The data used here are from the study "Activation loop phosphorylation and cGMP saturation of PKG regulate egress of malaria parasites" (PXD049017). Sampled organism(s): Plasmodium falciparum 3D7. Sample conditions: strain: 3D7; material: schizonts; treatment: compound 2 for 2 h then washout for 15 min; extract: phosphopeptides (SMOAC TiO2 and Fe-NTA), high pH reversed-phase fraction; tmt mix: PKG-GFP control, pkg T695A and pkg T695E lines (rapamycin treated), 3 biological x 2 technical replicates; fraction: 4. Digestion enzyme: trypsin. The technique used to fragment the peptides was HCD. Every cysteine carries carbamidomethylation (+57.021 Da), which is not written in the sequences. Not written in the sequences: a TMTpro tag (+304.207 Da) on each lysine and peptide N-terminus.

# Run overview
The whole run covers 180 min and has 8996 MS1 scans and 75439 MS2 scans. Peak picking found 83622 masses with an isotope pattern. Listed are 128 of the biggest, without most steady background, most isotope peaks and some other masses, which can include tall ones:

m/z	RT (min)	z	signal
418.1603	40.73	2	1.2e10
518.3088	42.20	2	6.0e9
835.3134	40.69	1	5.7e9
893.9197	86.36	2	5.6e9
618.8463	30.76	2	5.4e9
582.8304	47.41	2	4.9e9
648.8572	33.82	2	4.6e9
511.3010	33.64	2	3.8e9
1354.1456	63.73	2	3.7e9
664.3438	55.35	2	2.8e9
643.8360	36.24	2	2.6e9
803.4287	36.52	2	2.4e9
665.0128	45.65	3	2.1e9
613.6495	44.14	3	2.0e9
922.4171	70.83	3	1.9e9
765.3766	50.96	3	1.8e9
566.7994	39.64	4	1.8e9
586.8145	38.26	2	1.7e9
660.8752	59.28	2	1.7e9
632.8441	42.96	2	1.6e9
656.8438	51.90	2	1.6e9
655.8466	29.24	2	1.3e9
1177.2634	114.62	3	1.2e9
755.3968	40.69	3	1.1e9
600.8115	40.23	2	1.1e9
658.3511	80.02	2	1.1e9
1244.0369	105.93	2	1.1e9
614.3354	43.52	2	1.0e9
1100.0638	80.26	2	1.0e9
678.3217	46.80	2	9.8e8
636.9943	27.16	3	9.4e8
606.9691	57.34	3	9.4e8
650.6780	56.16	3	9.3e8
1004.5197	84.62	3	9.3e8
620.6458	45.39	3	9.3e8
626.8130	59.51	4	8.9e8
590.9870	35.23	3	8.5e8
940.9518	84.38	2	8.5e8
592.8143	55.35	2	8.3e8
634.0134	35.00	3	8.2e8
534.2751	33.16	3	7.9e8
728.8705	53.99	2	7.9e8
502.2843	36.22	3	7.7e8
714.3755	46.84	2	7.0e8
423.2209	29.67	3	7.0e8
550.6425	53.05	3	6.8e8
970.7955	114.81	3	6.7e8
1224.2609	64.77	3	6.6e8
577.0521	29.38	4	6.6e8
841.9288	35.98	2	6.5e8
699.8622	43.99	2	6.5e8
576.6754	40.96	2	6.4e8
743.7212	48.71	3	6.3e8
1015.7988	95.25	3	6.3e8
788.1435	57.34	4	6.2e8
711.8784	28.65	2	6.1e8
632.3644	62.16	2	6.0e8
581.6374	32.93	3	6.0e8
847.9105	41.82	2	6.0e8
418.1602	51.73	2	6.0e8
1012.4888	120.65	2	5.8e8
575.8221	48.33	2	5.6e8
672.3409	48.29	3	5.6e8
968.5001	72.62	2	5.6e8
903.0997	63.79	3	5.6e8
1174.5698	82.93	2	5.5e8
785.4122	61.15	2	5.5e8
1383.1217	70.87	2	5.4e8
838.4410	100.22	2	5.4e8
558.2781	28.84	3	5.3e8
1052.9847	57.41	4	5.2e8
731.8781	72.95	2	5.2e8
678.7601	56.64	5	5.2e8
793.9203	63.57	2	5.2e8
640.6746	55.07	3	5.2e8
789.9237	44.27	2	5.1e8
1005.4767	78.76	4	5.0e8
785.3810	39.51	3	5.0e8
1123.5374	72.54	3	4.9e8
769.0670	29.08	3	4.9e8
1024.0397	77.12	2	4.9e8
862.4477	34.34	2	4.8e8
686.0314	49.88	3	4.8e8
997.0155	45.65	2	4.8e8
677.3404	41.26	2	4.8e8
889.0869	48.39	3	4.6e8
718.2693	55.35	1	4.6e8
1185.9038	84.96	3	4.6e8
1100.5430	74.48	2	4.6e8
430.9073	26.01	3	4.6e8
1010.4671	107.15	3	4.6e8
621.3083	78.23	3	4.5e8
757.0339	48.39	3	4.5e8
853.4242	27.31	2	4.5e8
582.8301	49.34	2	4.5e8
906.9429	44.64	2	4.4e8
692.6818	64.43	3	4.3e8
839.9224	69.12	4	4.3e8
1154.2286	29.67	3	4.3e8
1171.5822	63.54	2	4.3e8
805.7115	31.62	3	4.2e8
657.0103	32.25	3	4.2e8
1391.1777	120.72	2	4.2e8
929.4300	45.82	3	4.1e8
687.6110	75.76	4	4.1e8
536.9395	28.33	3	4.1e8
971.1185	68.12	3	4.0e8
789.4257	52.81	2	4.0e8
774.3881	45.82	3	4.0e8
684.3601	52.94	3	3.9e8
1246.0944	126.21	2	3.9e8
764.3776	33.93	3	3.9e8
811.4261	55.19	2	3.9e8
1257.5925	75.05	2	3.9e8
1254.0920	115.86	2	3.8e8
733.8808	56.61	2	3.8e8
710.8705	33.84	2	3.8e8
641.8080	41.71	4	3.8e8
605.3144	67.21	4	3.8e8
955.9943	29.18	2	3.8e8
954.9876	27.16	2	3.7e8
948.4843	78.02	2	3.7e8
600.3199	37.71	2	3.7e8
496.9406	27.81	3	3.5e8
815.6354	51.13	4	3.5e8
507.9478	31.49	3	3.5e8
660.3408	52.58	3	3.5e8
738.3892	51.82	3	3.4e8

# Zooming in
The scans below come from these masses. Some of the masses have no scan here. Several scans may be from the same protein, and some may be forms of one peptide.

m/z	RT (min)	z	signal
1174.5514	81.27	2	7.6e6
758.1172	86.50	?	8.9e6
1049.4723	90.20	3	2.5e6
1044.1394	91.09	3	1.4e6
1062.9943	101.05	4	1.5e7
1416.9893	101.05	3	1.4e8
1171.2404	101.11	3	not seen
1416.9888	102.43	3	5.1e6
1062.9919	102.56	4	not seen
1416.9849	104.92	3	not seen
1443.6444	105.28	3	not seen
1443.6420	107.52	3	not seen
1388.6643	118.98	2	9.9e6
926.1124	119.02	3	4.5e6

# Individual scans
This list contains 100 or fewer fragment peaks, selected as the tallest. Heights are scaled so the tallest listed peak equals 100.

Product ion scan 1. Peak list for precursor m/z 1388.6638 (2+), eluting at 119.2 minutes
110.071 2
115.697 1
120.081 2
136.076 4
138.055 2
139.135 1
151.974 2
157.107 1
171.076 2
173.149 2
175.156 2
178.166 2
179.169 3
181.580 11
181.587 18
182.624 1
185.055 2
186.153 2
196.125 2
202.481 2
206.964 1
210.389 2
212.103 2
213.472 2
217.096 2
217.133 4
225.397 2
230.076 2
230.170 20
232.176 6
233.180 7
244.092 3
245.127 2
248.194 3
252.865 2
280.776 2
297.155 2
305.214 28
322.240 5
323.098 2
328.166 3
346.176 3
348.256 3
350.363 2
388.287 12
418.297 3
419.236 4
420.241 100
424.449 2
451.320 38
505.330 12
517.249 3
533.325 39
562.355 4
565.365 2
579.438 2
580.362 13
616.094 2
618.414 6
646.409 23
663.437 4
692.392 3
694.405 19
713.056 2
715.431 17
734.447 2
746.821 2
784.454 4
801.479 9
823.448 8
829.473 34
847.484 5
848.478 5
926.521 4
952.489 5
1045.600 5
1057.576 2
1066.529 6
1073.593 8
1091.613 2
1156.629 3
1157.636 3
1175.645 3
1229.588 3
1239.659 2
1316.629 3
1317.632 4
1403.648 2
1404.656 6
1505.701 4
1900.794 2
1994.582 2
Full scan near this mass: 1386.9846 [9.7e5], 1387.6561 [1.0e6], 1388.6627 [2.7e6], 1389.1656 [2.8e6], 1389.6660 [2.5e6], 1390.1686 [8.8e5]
Rank 1: DILSNPFTT(ph)SSYNEENEK (very weak); alternatively DILSNPFT(ph)TSSYNEENEK (very weak); alternatively DILS(ph)NPFTTSSYNEENEK (very weak)
These differ only in where the modification sits.
Fragment matches under the best match:
420.241 → b1
533.325 → b2
451.320 → y1
829.473 → b5-H2O
305.214 → whole tag
646.409 → b3
694.405 → y3
715.431 → b4-H2O
580.362 → y2
505.330 → a2
823.448 → y4
1073.593 → b7-H2O
1066.529 → y6
618.414 → a3
952.489 → y5
847.484 → b5
136.076 → imm Y
217.133 → internal PF-CO
562.355 → y2-H2O
1317.632 → y8 isotope
926.521 → b6-H2O
1229.588 → y7
244.092 → internal NE
346.176 → internal PFT
328.166 → internal PFT-H2O
1316.629 → y8
1403.648 → y9
1091.613 → b7
212.103 → internal NP
245.127 → internal PF
120.081 → imm F

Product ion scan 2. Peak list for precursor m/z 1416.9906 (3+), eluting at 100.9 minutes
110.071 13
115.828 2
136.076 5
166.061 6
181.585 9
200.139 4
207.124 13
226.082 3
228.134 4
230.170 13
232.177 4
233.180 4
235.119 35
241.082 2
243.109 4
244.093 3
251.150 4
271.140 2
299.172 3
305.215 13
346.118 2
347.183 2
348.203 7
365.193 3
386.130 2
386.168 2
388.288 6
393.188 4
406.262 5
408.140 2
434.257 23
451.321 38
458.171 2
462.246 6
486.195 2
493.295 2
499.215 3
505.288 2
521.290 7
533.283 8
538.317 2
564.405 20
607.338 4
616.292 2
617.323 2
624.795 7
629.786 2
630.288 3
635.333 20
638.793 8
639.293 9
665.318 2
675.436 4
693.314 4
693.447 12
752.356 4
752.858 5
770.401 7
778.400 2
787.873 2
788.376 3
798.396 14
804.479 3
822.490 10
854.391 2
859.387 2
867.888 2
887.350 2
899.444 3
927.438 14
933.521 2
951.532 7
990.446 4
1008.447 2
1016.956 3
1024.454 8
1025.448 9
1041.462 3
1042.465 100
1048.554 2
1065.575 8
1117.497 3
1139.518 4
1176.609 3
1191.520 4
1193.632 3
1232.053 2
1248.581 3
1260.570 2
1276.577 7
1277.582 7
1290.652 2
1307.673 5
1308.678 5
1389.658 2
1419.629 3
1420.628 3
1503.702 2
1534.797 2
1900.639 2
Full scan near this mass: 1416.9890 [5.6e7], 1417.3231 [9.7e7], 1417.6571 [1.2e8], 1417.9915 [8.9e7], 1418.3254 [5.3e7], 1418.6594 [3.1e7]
Rank 1: ESNYEDPHLNACLSDS(ph)NIDGVNINQNEEELK (weak); alternatively ESNYEDPHLNACLS(ph)DSNIDGVNINQNEEELK (weak)
These differ only in where the modification sits.
Fragment matches under the best match:
1042.465 → b6
451.321 → y1
235.119 → internal PH
434.257 → b1
635.333 → b3
564.405 → y2
927.438 → b5
798.396 → b4
207.124 → internal PH-CO
110.071 → imm H
305.215 → whole tag
693.447 → y3
822.490 → y4
1025.448 → b6-H2O isotope
639.293 → b8²⁺ isotope
533.283 → internal PHLNA
638.793 → b8²⁺
1065.575 → y6
1024.454 → b6-H2O
348.203 → internal PHL
521.290 → b2
770.401 → a4
1277.582 → b8 isotope
1276.577 → b8
951.532 → y5
462.246 → internal PHLN
406.262 → a1
752.858 → b10²⁺ isotope
1308.678 → y8 isotope
1307.673 → y8
136.076 → imm Y
693.314 → internal PHLNAC
752.356 → b10²⁺
675.436 → y3-H2O
1139.518 → b7
228.134 → internal LN
243.109 → internal NQ
607.338 → a3
200.139 → internal LN-CO
251.150 → internal HL
899.444 → a5
365.193 → internal HLN
1016.956 → b15-NH3²⁺
1193.632 → y7
1176.609 → y7-NH3
788.376 → b11²⁺ isotope
630.288 → b8-H2O²⁺ isotope
804.479 → y4-H2O
244.093 → internal NE
226.082 → internal NE-H2O
1248.581 → a8
299.172 → internal LNA
933.521 → y5-H2O
493.295 → a2
346.118 → internal NAC
629.786 → b8-H2O²⁺
486.195 → internal NQNE
271.140 → internal GVN
386.168 → internal DGVN
1389.658 → b9
617.323 → b3-H2O
1503.702 → b10
408.140 → internal YED
787.873 → b11²⁺
1290.652 → y8-NH3
1048.554 → y6-NH3
1534.797 → y10
867.888 → b12²⁺

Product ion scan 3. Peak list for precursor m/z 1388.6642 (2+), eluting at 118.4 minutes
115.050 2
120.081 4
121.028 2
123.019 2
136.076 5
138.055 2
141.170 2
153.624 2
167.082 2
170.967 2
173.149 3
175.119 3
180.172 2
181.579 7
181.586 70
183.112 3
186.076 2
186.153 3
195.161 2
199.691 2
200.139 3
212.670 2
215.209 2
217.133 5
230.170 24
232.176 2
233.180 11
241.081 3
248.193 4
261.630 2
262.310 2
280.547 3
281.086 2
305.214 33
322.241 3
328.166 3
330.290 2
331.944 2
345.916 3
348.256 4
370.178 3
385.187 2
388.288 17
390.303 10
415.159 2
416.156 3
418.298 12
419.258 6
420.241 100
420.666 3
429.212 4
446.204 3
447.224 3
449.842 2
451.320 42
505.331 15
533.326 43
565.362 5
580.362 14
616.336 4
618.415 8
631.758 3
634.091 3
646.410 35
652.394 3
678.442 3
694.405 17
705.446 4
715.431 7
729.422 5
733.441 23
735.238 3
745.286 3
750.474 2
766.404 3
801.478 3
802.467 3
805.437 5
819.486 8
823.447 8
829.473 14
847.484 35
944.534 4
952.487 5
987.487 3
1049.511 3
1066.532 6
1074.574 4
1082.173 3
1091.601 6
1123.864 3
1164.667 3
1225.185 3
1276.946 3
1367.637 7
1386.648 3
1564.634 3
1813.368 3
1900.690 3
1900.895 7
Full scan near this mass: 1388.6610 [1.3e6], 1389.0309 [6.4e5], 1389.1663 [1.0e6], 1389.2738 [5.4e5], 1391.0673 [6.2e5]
Rank 1: DILSNPFT(ph)TSSYNEENEK (very weak); alternatively DILSNPFTT(ph)SSYNEENEK (very weak); alternatively DILSNPFTTS(ph)SYNEENEK (very weak); alternatively DILSNPFTTSS(ph)YNEENEK (very weak)
These differ only in where the modification sits.
Fragment matches under the best match:
420.241 → b1
533.326 → b2
451.320 → y1
847.484 → b5
646.410 → b3
305.214 → whole tag
733.441 → b4
694.405 → y3
505.331 → a2
580.362 → y2
829.473 → b5-H2O
823.447 → y4
819.486 → a5
618.415 → a3
715.431 → b4-H2O
1091.601 → b7
1066.532 → y6
136.076 → imm Y
805.437 → y4-H2O
952.487 → y5
705.446 → a4
944.534 → b6
120.081 → imm F
1074.574 → b7-NH3
446.204 → internal SNPF
1049.511 → y6-NH3

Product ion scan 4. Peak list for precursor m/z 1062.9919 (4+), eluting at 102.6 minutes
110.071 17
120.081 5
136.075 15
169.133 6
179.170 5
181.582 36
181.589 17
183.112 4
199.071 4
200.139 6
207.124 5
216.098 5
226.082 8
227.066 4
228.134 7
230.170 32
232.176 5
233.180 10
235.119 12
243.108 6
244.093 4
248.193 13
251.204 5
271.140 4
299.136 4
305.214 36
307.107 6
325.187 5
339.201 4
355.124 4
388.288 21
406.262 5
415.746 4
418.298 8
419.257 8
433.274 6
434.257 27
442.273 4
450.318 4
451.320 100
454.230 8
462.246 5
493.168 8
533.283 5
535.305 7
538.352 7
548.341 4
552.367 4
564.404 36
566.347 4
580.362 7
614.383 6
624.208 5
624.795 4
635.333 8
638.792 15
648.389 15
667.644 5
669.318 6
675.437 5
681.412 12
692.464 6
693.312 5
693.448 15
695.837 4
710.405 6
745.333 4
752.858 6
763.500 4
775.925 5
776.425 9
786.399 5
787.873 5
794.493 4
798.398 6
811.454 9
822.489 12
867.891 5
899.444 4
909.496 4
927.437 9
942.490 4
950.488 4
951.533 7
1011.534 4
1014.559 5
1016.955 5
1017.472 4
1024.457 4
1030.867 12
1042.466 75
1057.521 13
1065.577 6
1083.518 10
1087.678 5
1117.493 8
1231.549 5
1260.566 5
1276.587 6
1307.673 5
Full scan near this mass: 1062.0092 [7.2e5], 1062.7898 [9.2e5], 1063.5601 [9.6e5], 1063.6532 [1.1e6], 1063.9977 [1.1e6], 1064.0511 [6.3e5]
Rank 1: ESNYEDPHLNACLSDS(ph)NIDGVNINQNEEELK (weak); alternatively ESNYEDPHLNACLS(ph)DSNIDGVNINQNEEELK (weak)
These differ only in where the modification sits.
Fragment matches under the best match:
451.320 → y1
1042.466 → b6
564.404 → y2
305.214 → whole tag
434.257 → b1
110.071 → imm H
136.075 → imm Y
638.792 → b8²⁺
693.448 → y3
235.119 → internal PH
822.489 → y4
927.437 → b5
226.082 → internal NE-H2O
635.333 → b3
228.134 → internal LN
951.533 → y5
200.139 → internal LN-CO
1276.587 → b8
1065.577 → y6
243.108 → internal NQ
798.398 → b4
867.891 → b12²⁺
462.246 → internal PHLN
216.098 → internal NE-CO
787.873 → b11²⁺
533.283 → internal PHLNA
675.437 → y3-H2O
207.124 → internal PH-CO
1307.673 → y8
406.262 → a1
1016.955 → b15-NH3²⁺
693.312 → internal PHLNAC
1024.457 → b6-H2O
271.140 → internal GVN
244.093 → internal NE
899.444 → a5

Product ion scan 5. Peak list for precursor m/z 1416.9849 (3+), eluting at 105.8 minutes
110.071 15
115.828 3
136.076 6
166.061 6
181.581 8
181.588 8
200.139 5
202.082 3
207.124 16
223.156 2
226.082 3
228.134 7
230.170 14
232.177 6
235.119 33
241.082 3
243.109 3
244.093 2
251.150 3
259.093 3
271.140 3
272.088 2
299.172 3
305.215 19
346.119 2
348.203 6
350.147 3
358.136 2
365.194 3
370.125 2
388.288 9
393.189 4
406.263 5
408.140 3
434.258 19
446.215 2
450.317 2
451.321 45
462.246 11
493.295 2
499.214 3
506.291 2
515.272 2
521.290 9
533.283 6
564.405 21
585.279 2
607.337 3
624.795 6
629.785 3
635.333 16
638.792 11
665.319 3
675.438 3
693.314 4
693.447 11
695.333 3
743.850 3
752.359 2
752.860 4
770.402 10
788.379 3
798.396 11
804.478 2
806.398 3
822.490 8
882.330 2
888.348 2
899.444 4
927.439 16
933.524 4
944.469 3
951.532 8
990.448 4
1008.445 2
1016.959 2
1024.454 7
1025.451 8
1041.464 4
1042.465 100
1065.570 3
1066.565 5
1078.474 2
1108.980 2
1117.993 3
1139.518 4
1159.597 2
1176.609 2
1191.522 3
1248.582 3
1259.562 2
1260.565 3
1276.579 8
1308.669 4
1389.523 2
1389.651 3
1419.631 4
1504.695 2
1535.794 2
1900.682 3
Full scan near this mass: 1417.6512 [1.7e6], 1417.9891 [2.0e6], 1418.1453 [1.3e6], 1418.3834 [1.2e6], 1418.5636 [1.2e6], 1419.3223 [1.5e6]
Rank 1: ESNYEDPHLNACLSDS(ph)NIDGVNINQNEEELK (weak); alternatively ESNYEDPHLNACLS(ph)DSNIDGVNINQNEEELK (weak)
These differ only in where the modification sits.
Fragment matches under the best match:
1042.465 → b6
451.321 → y1
235.119 → internal PH
564.405 → y2
434.258 → b1
305.215 → whole tag
207.124 → internal PH-CO
635.333 → b3
927.439 → b5
110.071 → imm H
693.447 → y3
798.396 → b4
638.792 → b8²⁺
462.246 → internal PHLN
770.402 → a4
521.290 → b2
951.532 → y5
822.490 → y4
1025.451 → b6-H2O isotope
1276.579 → b8
228.134 → internal LN
1024.454 → b6-H2O
533.283 → internal PHLNA
136.076 → imm Y
348.203 → internal PHL
406.263 → a1
200.139 → internal LN-CO
1139.518 → b7
933.524 → y5-H2O
693.314 → internal PHLNAC
899.444 → a5
365.194 → internal HLN
1248.582 → a8
271.140 → internal GVN
251.150 → internal HL
243.109 → internal NQ
408.140 → internal YED
299.172 → internal LNA
202.082 → internal SN
350.147 → internal DPH
226.082 → internal NE-H2O
607.337 → a3
675.438 → y3-H2O
695.333 → b9²⁺
1260.565 → b8-NH3 isotope
1065.570 → y6
241.082 → internal EE-H2O
743.850 → b10-NH3²⁺
259.093 → internal EE
1389.651 → b9
629.785 → b8-H2O²⁺
1259.562 → b8-NH3
1176.609 → y7-NH3
493.295 → a2
346.119 → internal NAC
804.478 → y4-H2O
752.359 → b10²⁺
223.156 → internal HL-CO
244.093 → internal NE

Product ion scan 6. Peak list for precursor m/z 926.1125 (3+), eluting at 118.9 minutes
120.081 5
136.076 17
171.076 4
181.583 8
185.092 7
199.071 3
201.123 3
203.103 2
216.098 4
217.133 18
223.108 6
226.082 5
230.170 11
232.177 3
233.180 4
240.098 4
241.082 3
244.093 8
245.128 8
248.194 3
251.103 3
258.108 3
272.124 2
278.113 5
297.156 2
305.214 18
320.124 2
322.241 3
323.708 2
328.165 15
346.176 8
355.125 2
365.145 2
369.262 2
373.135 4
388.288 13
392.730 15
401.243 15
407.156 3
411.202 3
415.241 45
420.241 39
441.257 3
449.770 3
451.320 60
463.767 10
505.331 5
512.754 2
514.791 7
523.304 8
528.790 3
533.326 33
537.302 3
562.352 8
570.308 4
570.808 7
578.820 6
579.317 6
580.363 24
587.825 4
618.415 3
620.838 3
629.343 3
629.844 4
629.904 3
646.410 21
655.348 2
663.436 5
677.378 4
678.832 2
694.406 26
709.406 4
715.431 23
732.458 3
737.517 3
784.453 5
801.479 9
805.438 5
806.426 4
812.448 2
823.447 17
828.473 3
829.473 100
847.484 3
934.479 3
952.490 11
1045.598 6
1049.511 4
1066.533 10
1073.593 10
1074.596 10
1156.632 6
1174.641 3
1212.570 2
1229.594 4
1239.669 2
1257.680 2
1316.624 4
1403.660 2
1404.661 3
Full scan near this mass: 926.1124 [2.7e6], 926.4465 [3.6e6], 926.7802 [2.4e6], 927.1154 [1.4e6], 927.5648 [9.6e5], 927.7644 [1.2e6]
Rank 1: DILS(ph)NPFTTSSYNEENEK (very strong)
Fragment matches:
829.473 → b5-H3PO4
451.320 → y1
420.241 → b1
533.326 → b2
694.406 → y3
580.363 → y2
715.431 → b4-H3PO4
646.410 → b3
217.133 → internal PF-CO
305.214 → whole tag
823.447 → y4
136.076 → imm Y
328.165 → internal PFT-H2O
952.490 → y5
1074.596 → b7-H3PO4 isotope
1066.533 → y6
1073.593 → b7-H3PO4
245.128 → internal PF
346.176 → internal PFT
562.352 → y2-H2O
244.093 → internal NE
185.092 → internal TT-H2O
223.108 → internal SY-CO
505.331 → a2
120.081 → imm F
278.113 → internal YN
805.438 → y4-H2O
226.082 → internal NE-H2O
1229.594 → y7
373.135 → internal NEE
1316.624 → y8
1049.511 → y6-NH3
677.378 → y3-NH3
806.426 → y4-NH3
216.098 → internal NE-CO
934.479 → y5-H2O
1404.661 → y9 isotope
1174.641 → b8-H3PO4
618.415 → a3
407.156 → internal YNE
251.103 → internal SY
355.125 → internal NEE-H2O
1403.660 → y9
203.103 → internal TT
1212.570 → y7-NH3
365.145 → internal SYN

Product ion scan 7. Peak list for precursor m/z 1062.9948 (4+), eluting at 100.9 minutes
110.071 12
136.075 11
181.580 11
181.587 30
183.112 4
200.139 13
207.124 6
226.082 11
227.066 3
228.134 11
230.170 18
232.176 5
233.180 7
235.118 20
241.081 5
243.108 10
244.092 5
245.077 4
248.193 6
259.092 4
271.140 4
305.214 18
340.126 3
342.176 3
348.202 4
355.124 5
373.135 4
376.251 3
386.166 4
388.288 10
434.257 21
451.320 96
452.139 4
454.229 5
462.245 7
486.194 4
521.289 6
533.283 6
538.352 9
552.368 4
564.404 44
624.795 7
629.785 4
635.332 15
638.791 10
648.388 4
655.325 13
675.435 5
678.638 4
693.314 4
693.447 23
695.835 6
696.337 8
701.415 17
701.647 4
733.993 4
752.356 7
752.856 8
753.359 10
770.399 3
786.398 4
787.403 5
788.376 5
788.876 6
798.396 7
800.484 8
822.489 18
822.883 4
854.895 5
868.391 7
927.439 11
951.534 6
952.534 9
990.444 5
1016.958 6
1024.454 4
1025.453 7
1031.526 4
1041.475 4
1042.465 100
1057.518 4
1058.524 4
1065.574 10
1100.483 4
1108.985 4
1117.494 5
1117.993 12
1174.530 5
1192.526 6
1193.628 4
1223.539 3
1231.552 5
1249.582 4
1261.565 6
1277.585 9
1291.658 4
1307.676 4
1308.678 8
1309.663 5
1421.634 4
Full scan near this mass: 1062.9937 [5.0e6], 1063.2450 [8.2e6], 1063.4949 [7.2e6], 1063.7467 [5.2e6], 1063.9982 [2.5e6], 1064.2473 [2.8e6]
Rank 1: ESNYEDPHLNACLSDS(ph)NIDGVNINQNEEELK (weak); alternatively ESNYEDPHLNACLS(ph)DSNIDGVNINQNEEELK (very weak)
These differ only in where the modification sits.
Fragment matches under the best match:
1042.465 → b6
451.320 → y1
564.404 → y2
693.447 → y3
434.257 → b1
235.118 → internal PH
822.489 → y4
305.214 → whole tag
635.332 → b3
200.139 → internal LN-CO
110.071 → imm H
927.439 → b5
228.134 → internal LN
226.082 → internal NE-H2O
136.075 → imm Y
638.791 → b8²⁺
753.359 → b10²⁺ 2nd isotope
1065.574 → y6
243.108 → internal NQ
752.856 → b10²⁺ isotope
462.245 → internal PHLN
798.396 → b4
752.356 → b10²⁺
1025.453 → b15²⁺
521.289 → b2
533.283 → internal PHLNA
207.124 → internal PH-CO
951.534 → y5
241.081 → internal EE-H2O
675.435 → y3-H2O
355.124 → internal NEE-H2O
244.092 → internal NE
1249.582 → y19-NH3²⁺
1307.676 → y8
629.785 → b8-H2O²⁺
271.140 → internal GVN
373.135 → internal NEE
486.194 → internal NQNE
1024.454 → b6-H2O
348.202 → internal PHL
693.314 → internal PHLNAC
386.166 → internal DGVN
245.077 → internal ED
1193.628 → y7
259.092 → internal EE
770.399 → a4
342.176 → internal NIN
227.066 → internal ED-H2O

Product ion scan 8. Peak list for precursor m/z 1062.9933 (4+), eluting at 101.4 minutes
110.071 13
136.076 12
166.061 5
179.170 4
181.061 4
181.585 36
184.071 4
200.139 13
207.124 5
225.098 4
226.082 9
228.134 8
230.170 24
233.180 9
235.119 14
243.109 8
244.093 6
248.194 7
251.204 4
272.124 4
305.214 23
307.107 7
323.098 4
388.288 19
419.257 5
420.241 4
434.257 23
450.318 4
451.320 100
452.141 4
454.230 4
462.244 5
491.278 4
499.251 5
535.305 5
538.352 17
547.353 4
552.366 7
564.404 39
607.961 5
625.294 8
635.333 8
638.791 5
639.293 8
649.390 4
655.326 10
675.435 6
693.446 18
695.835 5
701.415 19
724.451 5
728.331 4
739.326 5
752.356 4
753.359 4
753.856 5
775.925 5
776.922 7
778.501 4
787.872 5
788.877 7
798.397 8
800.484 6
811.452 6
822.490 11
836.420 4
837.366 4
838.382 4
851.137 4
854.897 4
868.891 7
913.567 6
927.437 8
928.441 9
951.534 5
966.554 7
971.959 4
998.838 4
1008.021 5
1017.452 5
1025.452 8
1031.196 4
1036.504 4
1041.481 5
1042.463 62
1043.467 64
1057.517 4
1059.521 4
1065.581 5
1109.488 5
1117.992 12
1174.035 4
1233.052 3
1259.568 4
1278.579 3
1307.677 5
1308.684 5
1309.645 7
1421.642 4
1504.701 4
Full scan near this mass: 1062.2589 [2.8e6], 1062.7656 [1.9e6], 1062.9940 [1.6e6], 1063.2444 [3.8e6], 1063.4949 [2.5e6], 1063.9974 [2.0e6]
Rank 1: ESNYEDPHLNACLSDS(ph)NIDGVNINQNEEELK (weak); alternatively ESNYEDPHLNACLS(ph)DSNIDGVNINQNEEELK (weak)
These differ only in where the modification sits.
Fragment matches under the best match:
451.320 → y1
1043.467 → b6 isotope
1042.463 → b6
564.404 → y2
434.257 → b1
305.214 → whole tag
693.446 → y3
110.071 → imm H
136.076 → imm Y
822.490 → y4
928.441 → b5 isotope
798.397 → b4
635.333 → b3
639.293 → b8²⁺ isotope
927.437 → b5
1025.452 → b15²⁺
675.435 → y3-H2O
1065.581 → y6
638.791 → b8²⁺
951.534 → y5
1308.684 → y8 isotope
462.244 → internal PHLN
1307.677 → y8
1008.021 → y15-H2O²⁺
787.872 → b11²⁺
272.124 → internal DGV
1421.642 → y22-H2O²⁺
752.356 → b10²⁺

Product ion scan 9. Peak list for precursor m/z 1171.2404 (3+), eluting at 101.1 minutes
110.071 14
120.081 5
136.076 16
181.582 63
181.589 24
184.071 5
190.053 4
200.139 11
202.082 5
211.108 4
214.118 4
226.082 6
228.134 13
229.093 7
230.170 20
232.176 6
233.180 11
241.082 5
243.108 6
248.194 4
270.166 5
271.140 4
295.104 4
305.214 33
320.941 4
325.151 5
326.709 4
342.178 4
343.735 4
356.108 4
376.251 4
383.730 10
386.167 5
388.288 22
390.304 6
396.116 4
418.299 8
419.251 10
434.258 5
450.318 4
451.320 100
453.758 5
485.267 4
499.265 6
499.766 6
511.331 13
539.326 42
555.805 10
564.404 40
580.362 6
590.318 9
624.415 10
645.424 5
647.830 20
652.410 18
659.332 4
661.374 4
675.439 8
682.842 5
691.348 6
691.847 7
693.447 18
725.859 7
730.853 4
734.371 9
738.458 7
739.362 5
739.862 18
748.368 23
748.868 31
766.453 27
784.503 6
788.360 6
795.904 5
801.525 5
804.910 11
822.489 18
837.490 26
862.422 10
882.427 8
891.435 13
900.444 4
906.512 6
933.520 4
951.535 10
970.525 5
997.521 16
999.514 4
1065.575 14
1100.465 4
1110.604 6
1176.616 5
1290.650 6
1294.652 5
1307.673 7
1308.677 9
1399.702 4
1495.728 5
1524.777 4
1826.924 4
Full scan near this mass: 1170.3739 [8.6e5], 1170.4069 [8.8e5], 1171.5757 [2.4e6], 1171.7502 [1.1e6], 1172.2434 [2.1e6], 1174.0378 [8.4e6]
Rank 1: PHLNACLS(ph)DSNIDGVNINQNEEELK (very strong)
Fragment matches:
451.320 → y1
539.326 → b2
564.404 → y2
305.214 → whole tag
748.868 → b11-H3PO4²⁺ isotope
766.453 → b4
837.490 → b5
748.368 → b11-H3PO4²⁺
647.830 → b9-H3PO4²⁺
822.489 → y4
652.410 → b3
693.447 → y3
997.521 → b6
1065.575 → y6
110.071 → imm H
228.134 → internal LN
511.331 → a2
200.139 → internal LN-CO
804.910 → b12-H3PO4²⁺
383.730 → b4²⁺
862.422 → b13-H3PO4²⁺
951.535 → y5
624.415 → a3
419.251 → b5²⁺
555.805 → b7²⁺
590.318 → b8-H3PO4²⁺
1308.677 → y8 isotope
675.439 → y3-H2O
691.847 → b10-H3PO4²⁺ isotope
1307.673 → y8
738.458 → a4
691.348 → b10-H3PO4²⁺
243.108 → internal NQ
499.766 → b6²⁺ isotope
1290.650 → y8-NH3
1110.604 → b7
499.265 → b6²⁺
1294.652 → b9-H3PO4
1176.616 → y7-NH3
270.166 → b2²⁺
1495.728 → b11-H3PO4
202.082 → internal SN
386.167 → internal DGVN
184.071 → internal SN-H2O
271.140 → internal GVN
933.520 → y5-H2O
326.709 → b3²⁺
396.116 → internal LS(ph)D
214.118 → internal VN
342.178 → internal NIN

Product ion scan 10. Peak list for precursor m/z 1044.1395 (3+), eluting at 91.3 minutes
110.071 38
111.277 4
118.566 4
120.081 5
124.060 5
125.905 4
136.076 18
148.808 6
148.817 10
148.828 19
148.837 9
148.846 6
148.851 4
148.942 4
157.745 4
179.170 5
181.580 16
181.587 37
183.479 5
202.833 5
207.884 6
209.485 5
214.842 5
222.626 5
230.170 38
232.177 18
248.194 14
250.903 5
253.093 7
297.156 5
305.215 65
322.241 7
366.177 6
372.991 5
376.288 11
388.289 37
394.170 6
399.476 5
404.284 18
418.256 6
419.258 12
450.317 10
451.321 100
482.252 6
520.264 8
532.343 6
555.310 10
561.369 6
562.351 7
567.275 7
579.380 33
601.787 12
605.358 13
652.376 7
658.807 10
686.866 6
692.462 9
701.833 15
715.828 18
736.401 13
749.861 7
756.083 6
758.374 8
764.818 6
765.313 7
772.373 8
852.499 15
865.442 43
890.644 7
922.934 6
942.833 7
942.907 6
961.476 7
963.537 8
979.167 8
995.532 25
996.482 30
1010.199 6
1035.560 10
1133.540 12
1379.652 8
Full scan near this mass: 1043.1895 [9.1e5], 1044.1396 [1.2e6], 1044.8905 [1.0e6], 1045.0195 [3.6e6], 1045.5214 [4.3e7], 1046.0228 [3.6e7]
Rank 1: VSNMEMHS(ph)NNIENIS(ph)NCIQK (very strong)
Fragment matches:
451.321 → y1
305.215 → whole tag
865.442 → b5
110.071 → imm H
579.380 → y2
996.482 → b6
404.284 → b1
715.828 → b10-H3PO4²⁺
852.499 → y4
605.358 → b3
736.401 → b4
601.787 → b8-H3PO4²⁺
1133.540 → b7
376.288 → a1
658.807 → b9-H3PO4²⁺
1035.560 → y6-H3PO4
692.462 → y3
772.373 → b11-H3PO4²⁺
567.275 → b7²⁺
765.313 → b10²⁺ isotope
562.351 → y2-NH3
942.907 → b13²⁺
561.369 → y2-H2O
764.818 → b10²⁺

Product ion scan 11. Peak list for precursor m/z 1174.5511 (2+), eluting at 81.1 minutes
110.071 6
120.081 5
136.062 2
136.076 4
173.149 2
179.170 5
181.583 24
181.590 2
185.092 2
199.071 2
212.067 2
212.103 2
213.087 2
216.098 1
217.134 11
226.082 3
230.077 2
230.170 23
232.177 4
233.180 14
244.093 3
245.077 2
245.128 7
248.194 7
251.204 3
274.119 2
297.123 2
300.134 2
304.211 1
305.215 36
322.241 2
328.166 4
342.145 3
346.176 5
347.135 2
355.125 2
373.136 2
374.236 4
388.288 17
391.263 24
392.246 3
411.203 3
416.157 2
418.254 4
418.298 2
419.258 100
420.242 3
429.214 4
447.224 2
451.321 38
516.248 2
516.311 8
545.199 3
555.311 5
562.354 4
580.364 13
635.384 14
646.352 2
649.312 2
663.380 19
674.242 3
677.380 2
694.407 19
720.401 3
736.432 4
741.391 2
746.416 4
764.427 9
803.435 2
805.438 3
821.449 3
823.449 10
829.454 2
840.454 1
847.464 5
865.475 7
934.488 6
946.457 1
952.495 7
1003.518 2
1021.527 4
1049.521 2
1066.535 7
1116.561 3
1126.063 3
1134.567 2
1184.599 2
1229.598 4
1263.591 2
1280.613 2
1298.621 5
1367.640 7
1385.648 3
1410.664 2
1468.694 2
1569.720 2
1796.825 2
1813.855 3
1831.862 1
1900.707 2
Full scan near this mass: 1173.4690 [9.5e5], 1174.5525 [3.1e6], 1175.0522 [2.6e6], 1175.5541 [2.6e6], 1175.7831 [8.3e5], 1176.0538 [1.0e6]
Relative to scan 6, this peptide measures about 428.23 Da lighter. Shared peaks include that scan's y1, y2, y3, y4, y6 and y7.
Rank 1: NPFTTSS(ph)YNEENEK (moderate); alternatively NPFTTS(ph)SYNEENEK (very weak)
These differ only in where the modification sits.
Fragment matches under the best match:
419.258 → b1
451.321 → y1
305.215 → whole tag
391.263 → a1
694.407 → y3
663.380 → b3
635.384 → a3
580.364 → y2
217.134 → internal PF-CO
823.449 → y4
764.427 → b4
516.311 → b2
245.128 → internal PF
865.475 → b5
1066.535 → y6
346.176 → internal PFT
120.081 → imm F
847.464 → b5-H2O
1021.527 → b7-H3PO4
328.166 → internal PFT-H2O
736.432 → a4
746.416 → b4-H2O
136.076 → imm Y
562.354 → y2-H2O
1229.598 → y7
244.093 → internal NE
1385.648 → y9-H3PO4
805.438 → y4-H2O
226.082 → internal NE-H2O
677.380 → y3-NH3
373.136 → internal NEE
447.224 → internal PFTT
646.352 → b3-NH3
355.125 → internal NEE-H2O
1184.599 → b8-H3PO4
1831.862 → y13-H3PO4
216.098 → internal NE-CO

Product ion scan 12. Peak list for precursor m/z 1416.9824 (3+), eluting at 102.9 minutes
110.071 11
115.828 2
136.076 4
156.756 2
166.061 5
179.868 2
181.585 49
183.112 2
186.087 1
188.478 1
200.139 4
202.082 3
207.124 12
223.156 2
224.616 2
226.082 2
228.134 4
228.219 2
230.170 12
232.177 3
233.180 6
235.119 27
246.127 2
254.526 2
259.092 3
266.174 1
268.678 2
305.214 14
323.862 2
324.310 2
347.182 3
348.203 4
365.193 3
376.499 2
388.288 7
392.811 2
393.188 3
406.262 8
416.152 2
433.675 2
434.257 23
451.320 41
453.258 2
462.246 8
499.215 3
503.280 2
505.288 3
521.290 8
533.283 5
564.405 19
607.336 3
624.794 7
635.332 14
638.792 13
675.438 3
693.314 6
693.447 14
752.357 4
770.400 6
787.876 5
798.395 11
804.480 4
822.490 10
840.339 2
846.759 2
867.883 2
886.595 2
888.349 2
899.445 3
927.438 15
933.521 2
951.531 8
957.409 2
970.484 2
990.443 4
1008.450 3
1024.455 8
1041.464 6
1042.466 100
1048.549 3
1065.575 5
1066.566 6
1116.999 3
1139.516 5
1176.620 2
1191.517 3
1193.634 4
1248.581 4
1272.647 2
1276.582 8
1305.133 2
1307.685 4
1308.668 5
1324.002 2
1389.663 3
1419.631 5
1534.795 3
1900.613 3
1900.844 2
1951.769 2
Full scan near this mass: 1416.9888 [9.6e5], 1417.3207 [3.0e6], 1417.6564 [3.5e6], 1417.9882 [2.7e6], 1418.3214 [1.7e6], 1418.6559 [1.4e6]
Relative to scan 9, this peptide measures about 737.23 Da heavier. The peaks in common include that scan's y1, y2, y3, y4, y5, y6 and y8. Moved by the same mass, divided by the ion's charge: scan 9's b2²⁺ to 638.792 (b8²⁺ here), b3 to 1389.663 (b9 here), b4²⁺ to 752.357 (b10²⁺ here), b5²⁺ to 787.876 (b11²⁺ here), b6²⁺ to 867.883 (b12²⁺ here).
Rank 1: ESNYEDPHLNACLS(ph)DSNIDGVNINQNEEELK (weak); alternatively ESNYEDPHLNACLSDS(ph)NIDGVNINQNEEELK (very weak)
These differ only in where the modification sits.
Fragment matches under the best match:
1042.466 → b6
451.320 → y1
235.119 → internal PH
434.257 → b1
564.405 → y2
927.438 → b5
635.332 → b3
305.214 → whole tag
693.447 → y3
638.792 → b8²⁺
207.124 → internal PH-CO
798.395 → b4
110.071 → imm H
822.490 → y4
406.262 → a1
521.290 → b2
462.246 → internal PHLN
1024.455 → b6-H2O
951.531 → y5
1276.582 → b8
770.400 → a4
693.314 → internal PHLNAC
787.876 → b11²⁺
533.283 → internal PHLNA
1139.516 → b7
1065.575 → y6
200.139 → internal LN-CO
1248.581 → a8
752.357 → b10²⁺
1193.634 → y7
228.134 → internal LN
804.480 → y4-H2O
348.203 → internal PHL
136.076 → imm Y
1307.685 → y8
1389.663 → b9
1048.549 → y6-NH3
1116.999 → b17-H3PO4²⁺
899.445 → a5
259.092 → internal EE
365.193 → internal HLN
607.336 → a3
675.438 → y3-H2O
1534.795 → y10
202.082 → internal SN
867.883 → b12²⁺
933.521 → y5-H2O
503.280 → b2-H2O
186.087 → internal NA

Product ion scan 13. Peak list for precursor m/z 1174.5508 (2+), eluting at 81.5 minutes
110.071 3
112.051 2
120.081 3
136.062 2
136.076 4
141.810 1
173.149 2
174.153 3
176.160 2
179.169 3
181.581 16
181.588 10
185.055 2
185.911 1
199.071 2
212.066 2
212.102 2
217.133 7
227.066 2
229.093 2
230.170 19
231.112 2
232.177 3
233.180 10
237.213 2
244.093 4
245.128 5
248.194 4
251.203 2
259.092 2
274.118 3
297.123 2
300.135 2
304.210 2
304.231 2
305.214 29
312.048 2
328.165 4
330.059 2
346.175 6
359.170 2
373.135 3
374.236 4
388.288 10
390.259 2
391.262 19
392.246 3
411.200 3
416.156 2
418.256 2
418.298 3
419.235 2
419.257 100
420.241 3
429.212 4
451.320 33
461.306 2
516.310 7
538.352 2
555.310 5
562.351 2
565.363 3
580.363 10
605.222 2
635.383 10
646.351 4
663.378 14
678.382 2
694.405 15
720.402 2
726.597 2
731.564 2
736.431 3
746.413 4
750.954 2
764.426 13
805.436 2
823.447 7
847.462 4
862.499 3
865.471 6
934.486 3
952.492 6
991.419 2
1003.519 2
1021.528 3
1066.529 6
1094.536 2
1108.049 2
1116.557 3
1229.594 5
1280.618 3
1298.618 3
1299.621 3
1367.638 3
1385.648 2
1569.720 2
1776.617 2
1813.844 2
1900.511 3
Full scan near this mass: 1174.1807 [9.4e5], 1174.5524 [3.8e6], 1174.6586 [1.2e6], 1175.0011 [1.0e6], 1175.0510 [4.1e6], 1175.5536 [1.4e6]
Compared with scan 6, this peptide measures about 428.23 Da lighter. The peaks in common include scan 6's y1, y2, y3, y4, y6 and y7.
Rank 1: NPFTTSS(ph)YNEENEK (moderate); alternatively NPFTTS(ph)SYNEENEK (very weak)
These differ only in where the modification sits.
Fragment matches under the best match:
419.257 → b1
451.320 → y1
305.214 → whole tag
391.262 → a1
694.405 → y3
663.378 → b3
764.426 → b4
580.363 → y2
635.383 → a3
217.133 → internal PF-CO
516.310 → b2
823.447 → y4
865.471 → b5
1066.529 → y6
346.175 → internal PFT
245.128 → internal PF
1229.594 → y7
847.462 → b5-H2O
646.351 → b3-NH3
244.093 → internal NE
746.413 → b4-H2O
328.165 → internal PFT-H2O
136.076 → imm Y
736.431 → a4
120.081 → imm F
1021.528 → b7-H3PO4
373.135 → internal NEE
259.092 → internal EE
562.351 → y2-H2O
1385.648 → y9-H3PO4
805.436 → y4-H2O

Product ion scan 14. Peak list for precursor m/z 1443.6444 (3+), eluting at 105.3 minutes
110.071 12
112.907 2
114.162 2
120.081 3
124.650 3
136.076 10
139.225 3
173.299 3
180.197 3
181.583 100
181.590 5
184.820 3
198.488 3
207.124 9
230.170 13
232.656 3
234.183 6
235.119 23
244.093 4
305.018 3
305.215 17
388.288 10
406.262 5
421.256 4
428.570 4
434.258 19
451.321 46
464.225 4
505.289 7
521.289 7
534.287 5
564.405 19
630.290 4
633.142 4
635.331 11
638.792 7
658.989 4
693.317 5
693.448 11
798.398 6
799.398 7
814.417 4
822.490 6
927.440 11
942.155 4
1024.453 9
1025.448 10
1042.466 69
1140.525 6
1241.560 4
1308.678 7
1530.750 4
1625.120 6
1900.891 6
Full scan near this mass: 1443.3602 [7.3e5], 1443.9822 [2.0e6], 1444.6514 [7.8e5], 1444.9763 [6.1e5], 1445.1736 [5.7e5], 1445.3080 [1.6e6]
Relative to scan 9, this peptide measures about 817.21 Da heavier. Recurring here: scan 9's y1, y2, y3 and y4.
Rank 1: ESNYEDPHLNACLS(ph)DS(ph)NIDGVNINQNEEELK (strong)
Fragment matches:
1042.466 → b6
451.321 → y1
235.119 → internal PH
564.405 → y2
434.258 → b1
305.215 → whole tag
110.071 → imm H
693.448 → y3
927.440 → b5
635.331 → b3
136.076 → imm Y
1025.448 → b6-NH3
207.124 → internal PH-CO
1024.453 → b6-H2O
638.792 → b8²⁺
521.289 → b2
798.398 → b4
822.490 → y4
693.317 → internal PHLNAC
406.262 → a1
244.093 → internal NE

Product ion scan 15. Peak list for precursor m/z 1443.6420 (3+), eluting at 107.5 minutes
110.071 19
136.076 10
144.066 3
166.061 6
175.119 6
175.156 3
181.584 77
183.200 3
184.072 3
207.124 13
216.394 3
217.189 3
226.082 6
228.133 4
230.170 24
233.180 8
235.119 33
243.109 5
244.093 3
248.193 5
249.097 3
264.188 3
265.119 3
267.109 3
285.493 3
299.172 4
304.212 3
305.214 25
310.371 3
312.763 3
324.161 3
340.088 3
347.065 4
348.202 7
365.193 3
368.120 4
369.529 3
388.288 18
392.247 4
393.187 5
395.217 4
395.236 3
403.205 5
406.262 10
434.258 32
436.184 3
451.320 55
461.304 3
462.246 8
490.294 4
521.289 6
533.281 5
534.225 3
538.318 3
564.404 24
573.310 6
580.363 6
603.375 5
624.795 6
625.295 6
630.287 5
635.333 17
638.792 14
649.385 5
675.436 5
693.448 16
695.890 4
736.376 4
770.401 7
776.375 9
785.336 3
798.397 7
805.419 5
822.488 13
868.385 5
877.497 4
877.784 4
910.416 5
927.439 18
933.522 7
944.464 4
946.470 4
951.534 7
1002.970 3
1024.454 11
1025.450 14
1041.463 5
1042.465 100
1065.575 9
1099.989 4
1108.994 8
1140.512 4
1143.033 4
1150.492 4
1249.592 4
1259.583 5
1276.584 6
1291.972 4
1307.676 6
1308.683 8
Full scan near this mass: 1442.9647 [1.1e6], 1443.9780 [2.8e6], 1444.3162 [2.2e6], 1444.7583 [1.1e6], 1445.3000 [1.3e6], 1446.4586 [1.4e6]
The same precursor as scan 14, but 2 min later. The peaks in common include scan 14's b4, b5, b6, b8²⁺, y1, y2, y3 and y4.
Rank 1: ESNYEDPHLNACLS(ph)DS(ph)NIDGVNINQNEEELK (strong)
Fragment matches:
1042.465 → b6
451.320 → y1
235.119 → internal PH
434.258 → b1
305.214 → whole tag
564.404 → y2
110.071 → imm H
927.439 → b5
635.333 → b3
693.448 → y3
638.792 → b8²⁺
1025.450 → b6-H2O isotope
822.488 → y4
207.124 → internal PH-CO
1024.454 → b6-H2O
406.262 → a1
136.076 → imm Y
1065.575 → y6
462.246 → internal PHLN
1308.683 → y8 isotope
770.401 → a4
348.202 → internal PHL
951.534 → y5
933.522 → y5-H2O
798.397 → b4
1307.676 → y8
226.082 → internal NE-H2O
521.289 → b2
1276.584 → b8
910.416 → b5-NH3
533.281 → internal PHLNA
243.109 → internal NQ
675.436 → y3-H2O
299.172 → internal LNA
228.133 → internal LN
365.193 → internal HLN
244.093 → internal NE

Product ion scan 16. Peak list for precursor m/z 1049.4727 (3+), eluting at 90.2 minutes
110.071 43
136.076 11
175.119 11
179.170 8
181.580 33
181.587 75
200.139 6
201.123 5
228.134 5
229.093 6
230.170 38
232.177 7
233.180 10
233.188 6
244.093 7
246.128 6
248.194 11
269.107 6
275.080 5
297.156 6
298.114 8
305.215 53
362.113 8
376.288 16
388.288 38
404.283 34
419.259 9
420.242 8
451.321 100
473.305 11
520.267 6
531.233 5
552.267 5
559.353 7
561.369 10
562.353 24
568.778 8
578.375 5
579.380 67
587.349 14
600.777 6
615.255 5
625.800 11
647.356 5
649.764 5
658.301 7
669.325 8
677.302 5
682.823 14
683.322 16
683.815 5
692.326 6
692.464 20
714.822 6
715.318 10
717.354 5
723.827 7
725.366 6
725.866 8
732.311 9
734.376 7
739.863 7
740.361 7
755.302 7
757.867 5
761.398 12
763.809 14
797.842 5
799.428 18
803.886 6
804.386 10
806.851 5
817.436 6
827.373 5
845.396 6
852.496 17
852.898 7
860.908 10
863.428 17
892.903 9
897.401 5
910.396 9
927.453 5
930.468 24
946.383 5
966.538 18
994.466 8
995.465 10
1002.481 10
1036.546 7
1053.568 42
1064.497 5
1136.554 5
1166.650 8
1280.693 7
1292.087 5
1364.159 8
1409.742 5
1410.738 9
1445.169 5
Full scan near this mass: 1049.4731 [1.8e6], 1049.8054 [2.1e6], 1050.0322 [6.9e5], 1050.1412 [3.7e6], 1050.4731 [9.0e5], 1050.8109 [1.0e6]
Compared with scan 10, this peptide measures about 16.00 Da heavier. The peaks in common include that scan's b1, y1, y2, y3 and y4.
Rank 1: VS(ph)NM(ox)EMHS(ph)NNIENISNCIQK (very strong)
Fragment matches:
451.321 → y1
579.380 → y2
305.215 → whole tag
110.071 → imm H
1053.568 → y6
404.283 → b1
562.353 → y2-NH3
692.464 → y3
966.538 → y5
852.496 → y4
863.428 → b5-H3PO4
376.288 → a1
763.809 → b10-H3PO4²⁺
587.349 → b3-H3PO4
473.305 → b2-H3PO4
561.369 → y2-H2O
995.465 → b6-H3PO4 isotope
1410.738 → y9 isotope
994.466 → b6-H3PO4
362.113 → internal SNC
1166.650 → y7
1280.693 → y8
1036.546 → y6-NH3
1409.742 → y9
897.401 → b5-CH4SO
649.764 → b8-H3PO4²⁺
615.255 → b7²⁺

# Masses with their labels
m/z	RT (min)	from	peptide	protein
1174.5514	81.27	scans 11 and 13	NPFTTSS(ph)YNEENEK (site uncertain)	Uncharacterized protein (Q8IB63)
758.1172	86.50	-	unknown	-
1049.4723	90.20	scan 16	VS(ph)NM(ox)EMHS(ph)NNIENISNCIQK	Uncharacterized protein (Q8IB63)
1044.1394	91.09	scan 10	VSNMEMHS(ph)NNIENIS(ph)NCIQK	Uncharacterized protein (Q8IB63)
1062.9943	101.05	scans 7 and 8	ESNYEDPHLNACLSDS(ph)NIDGVNINQNEEELK (site uncertain)	Uncharacterized protein (Q8IB63)
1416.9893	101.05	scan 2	ESNYEDPHLNACLSDS(ph)NIDGVNINQNEEELK (site uncertain)	Uncharacterized protein (Q8IB63)
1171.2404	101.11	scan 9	PHLNACLS(ph)DSNIDGVNINQNEEELK	Uncharacterized protein (Q8IB63)
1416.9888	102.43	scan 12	ESNYEDPHLNACLS(ph)DSNIDGVNINQNEEELK (site uncertain)	Uncharacterized protein (Q8IB63)
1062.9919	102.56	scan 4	ESNYEDPHLNACLSDS(ph)NIDGVNINQNEEELK (site uncertain)	Uncharacterized protein (Q8IB63)
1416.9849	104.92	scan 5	ESNYEDPHLNACLSDS(ph)NIDGVNINQNEEELK (site uncertain)	Uncharacterized protein (Q8IB63)
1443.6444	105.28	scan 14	ESNYEDPHLNACLS(ph)DS(ph)NIDGVNINQNEEELK	Uncharacterized protein (Q8IB63)
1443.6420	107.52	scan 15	ESNYEDPHLNACLS(ph)DS(ph)NIDGVNINQNEEELK	Uncharacterized protein (Q8IB63)
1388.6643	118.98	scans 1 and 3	DILSNPFTT(ph)SSYNEENEK (site uncertain)	Uncharacterized protein (Q8IB63)
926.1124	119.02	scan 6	DILS(ph)NPFTTSSYNEENEK	Uncharacterized protein (Q8IB63)

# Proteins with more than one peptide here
- Scans 1, 2, 3, 4, 5, 6, 7, 8, 9, 10, 11, 12, 13, 14, 15 and 16: 5 peptides of Uncharacterized protein (PF3D7_0822900, Q8IB63). These scans cover residues 439-469 and 472-509 of its 1176 residues.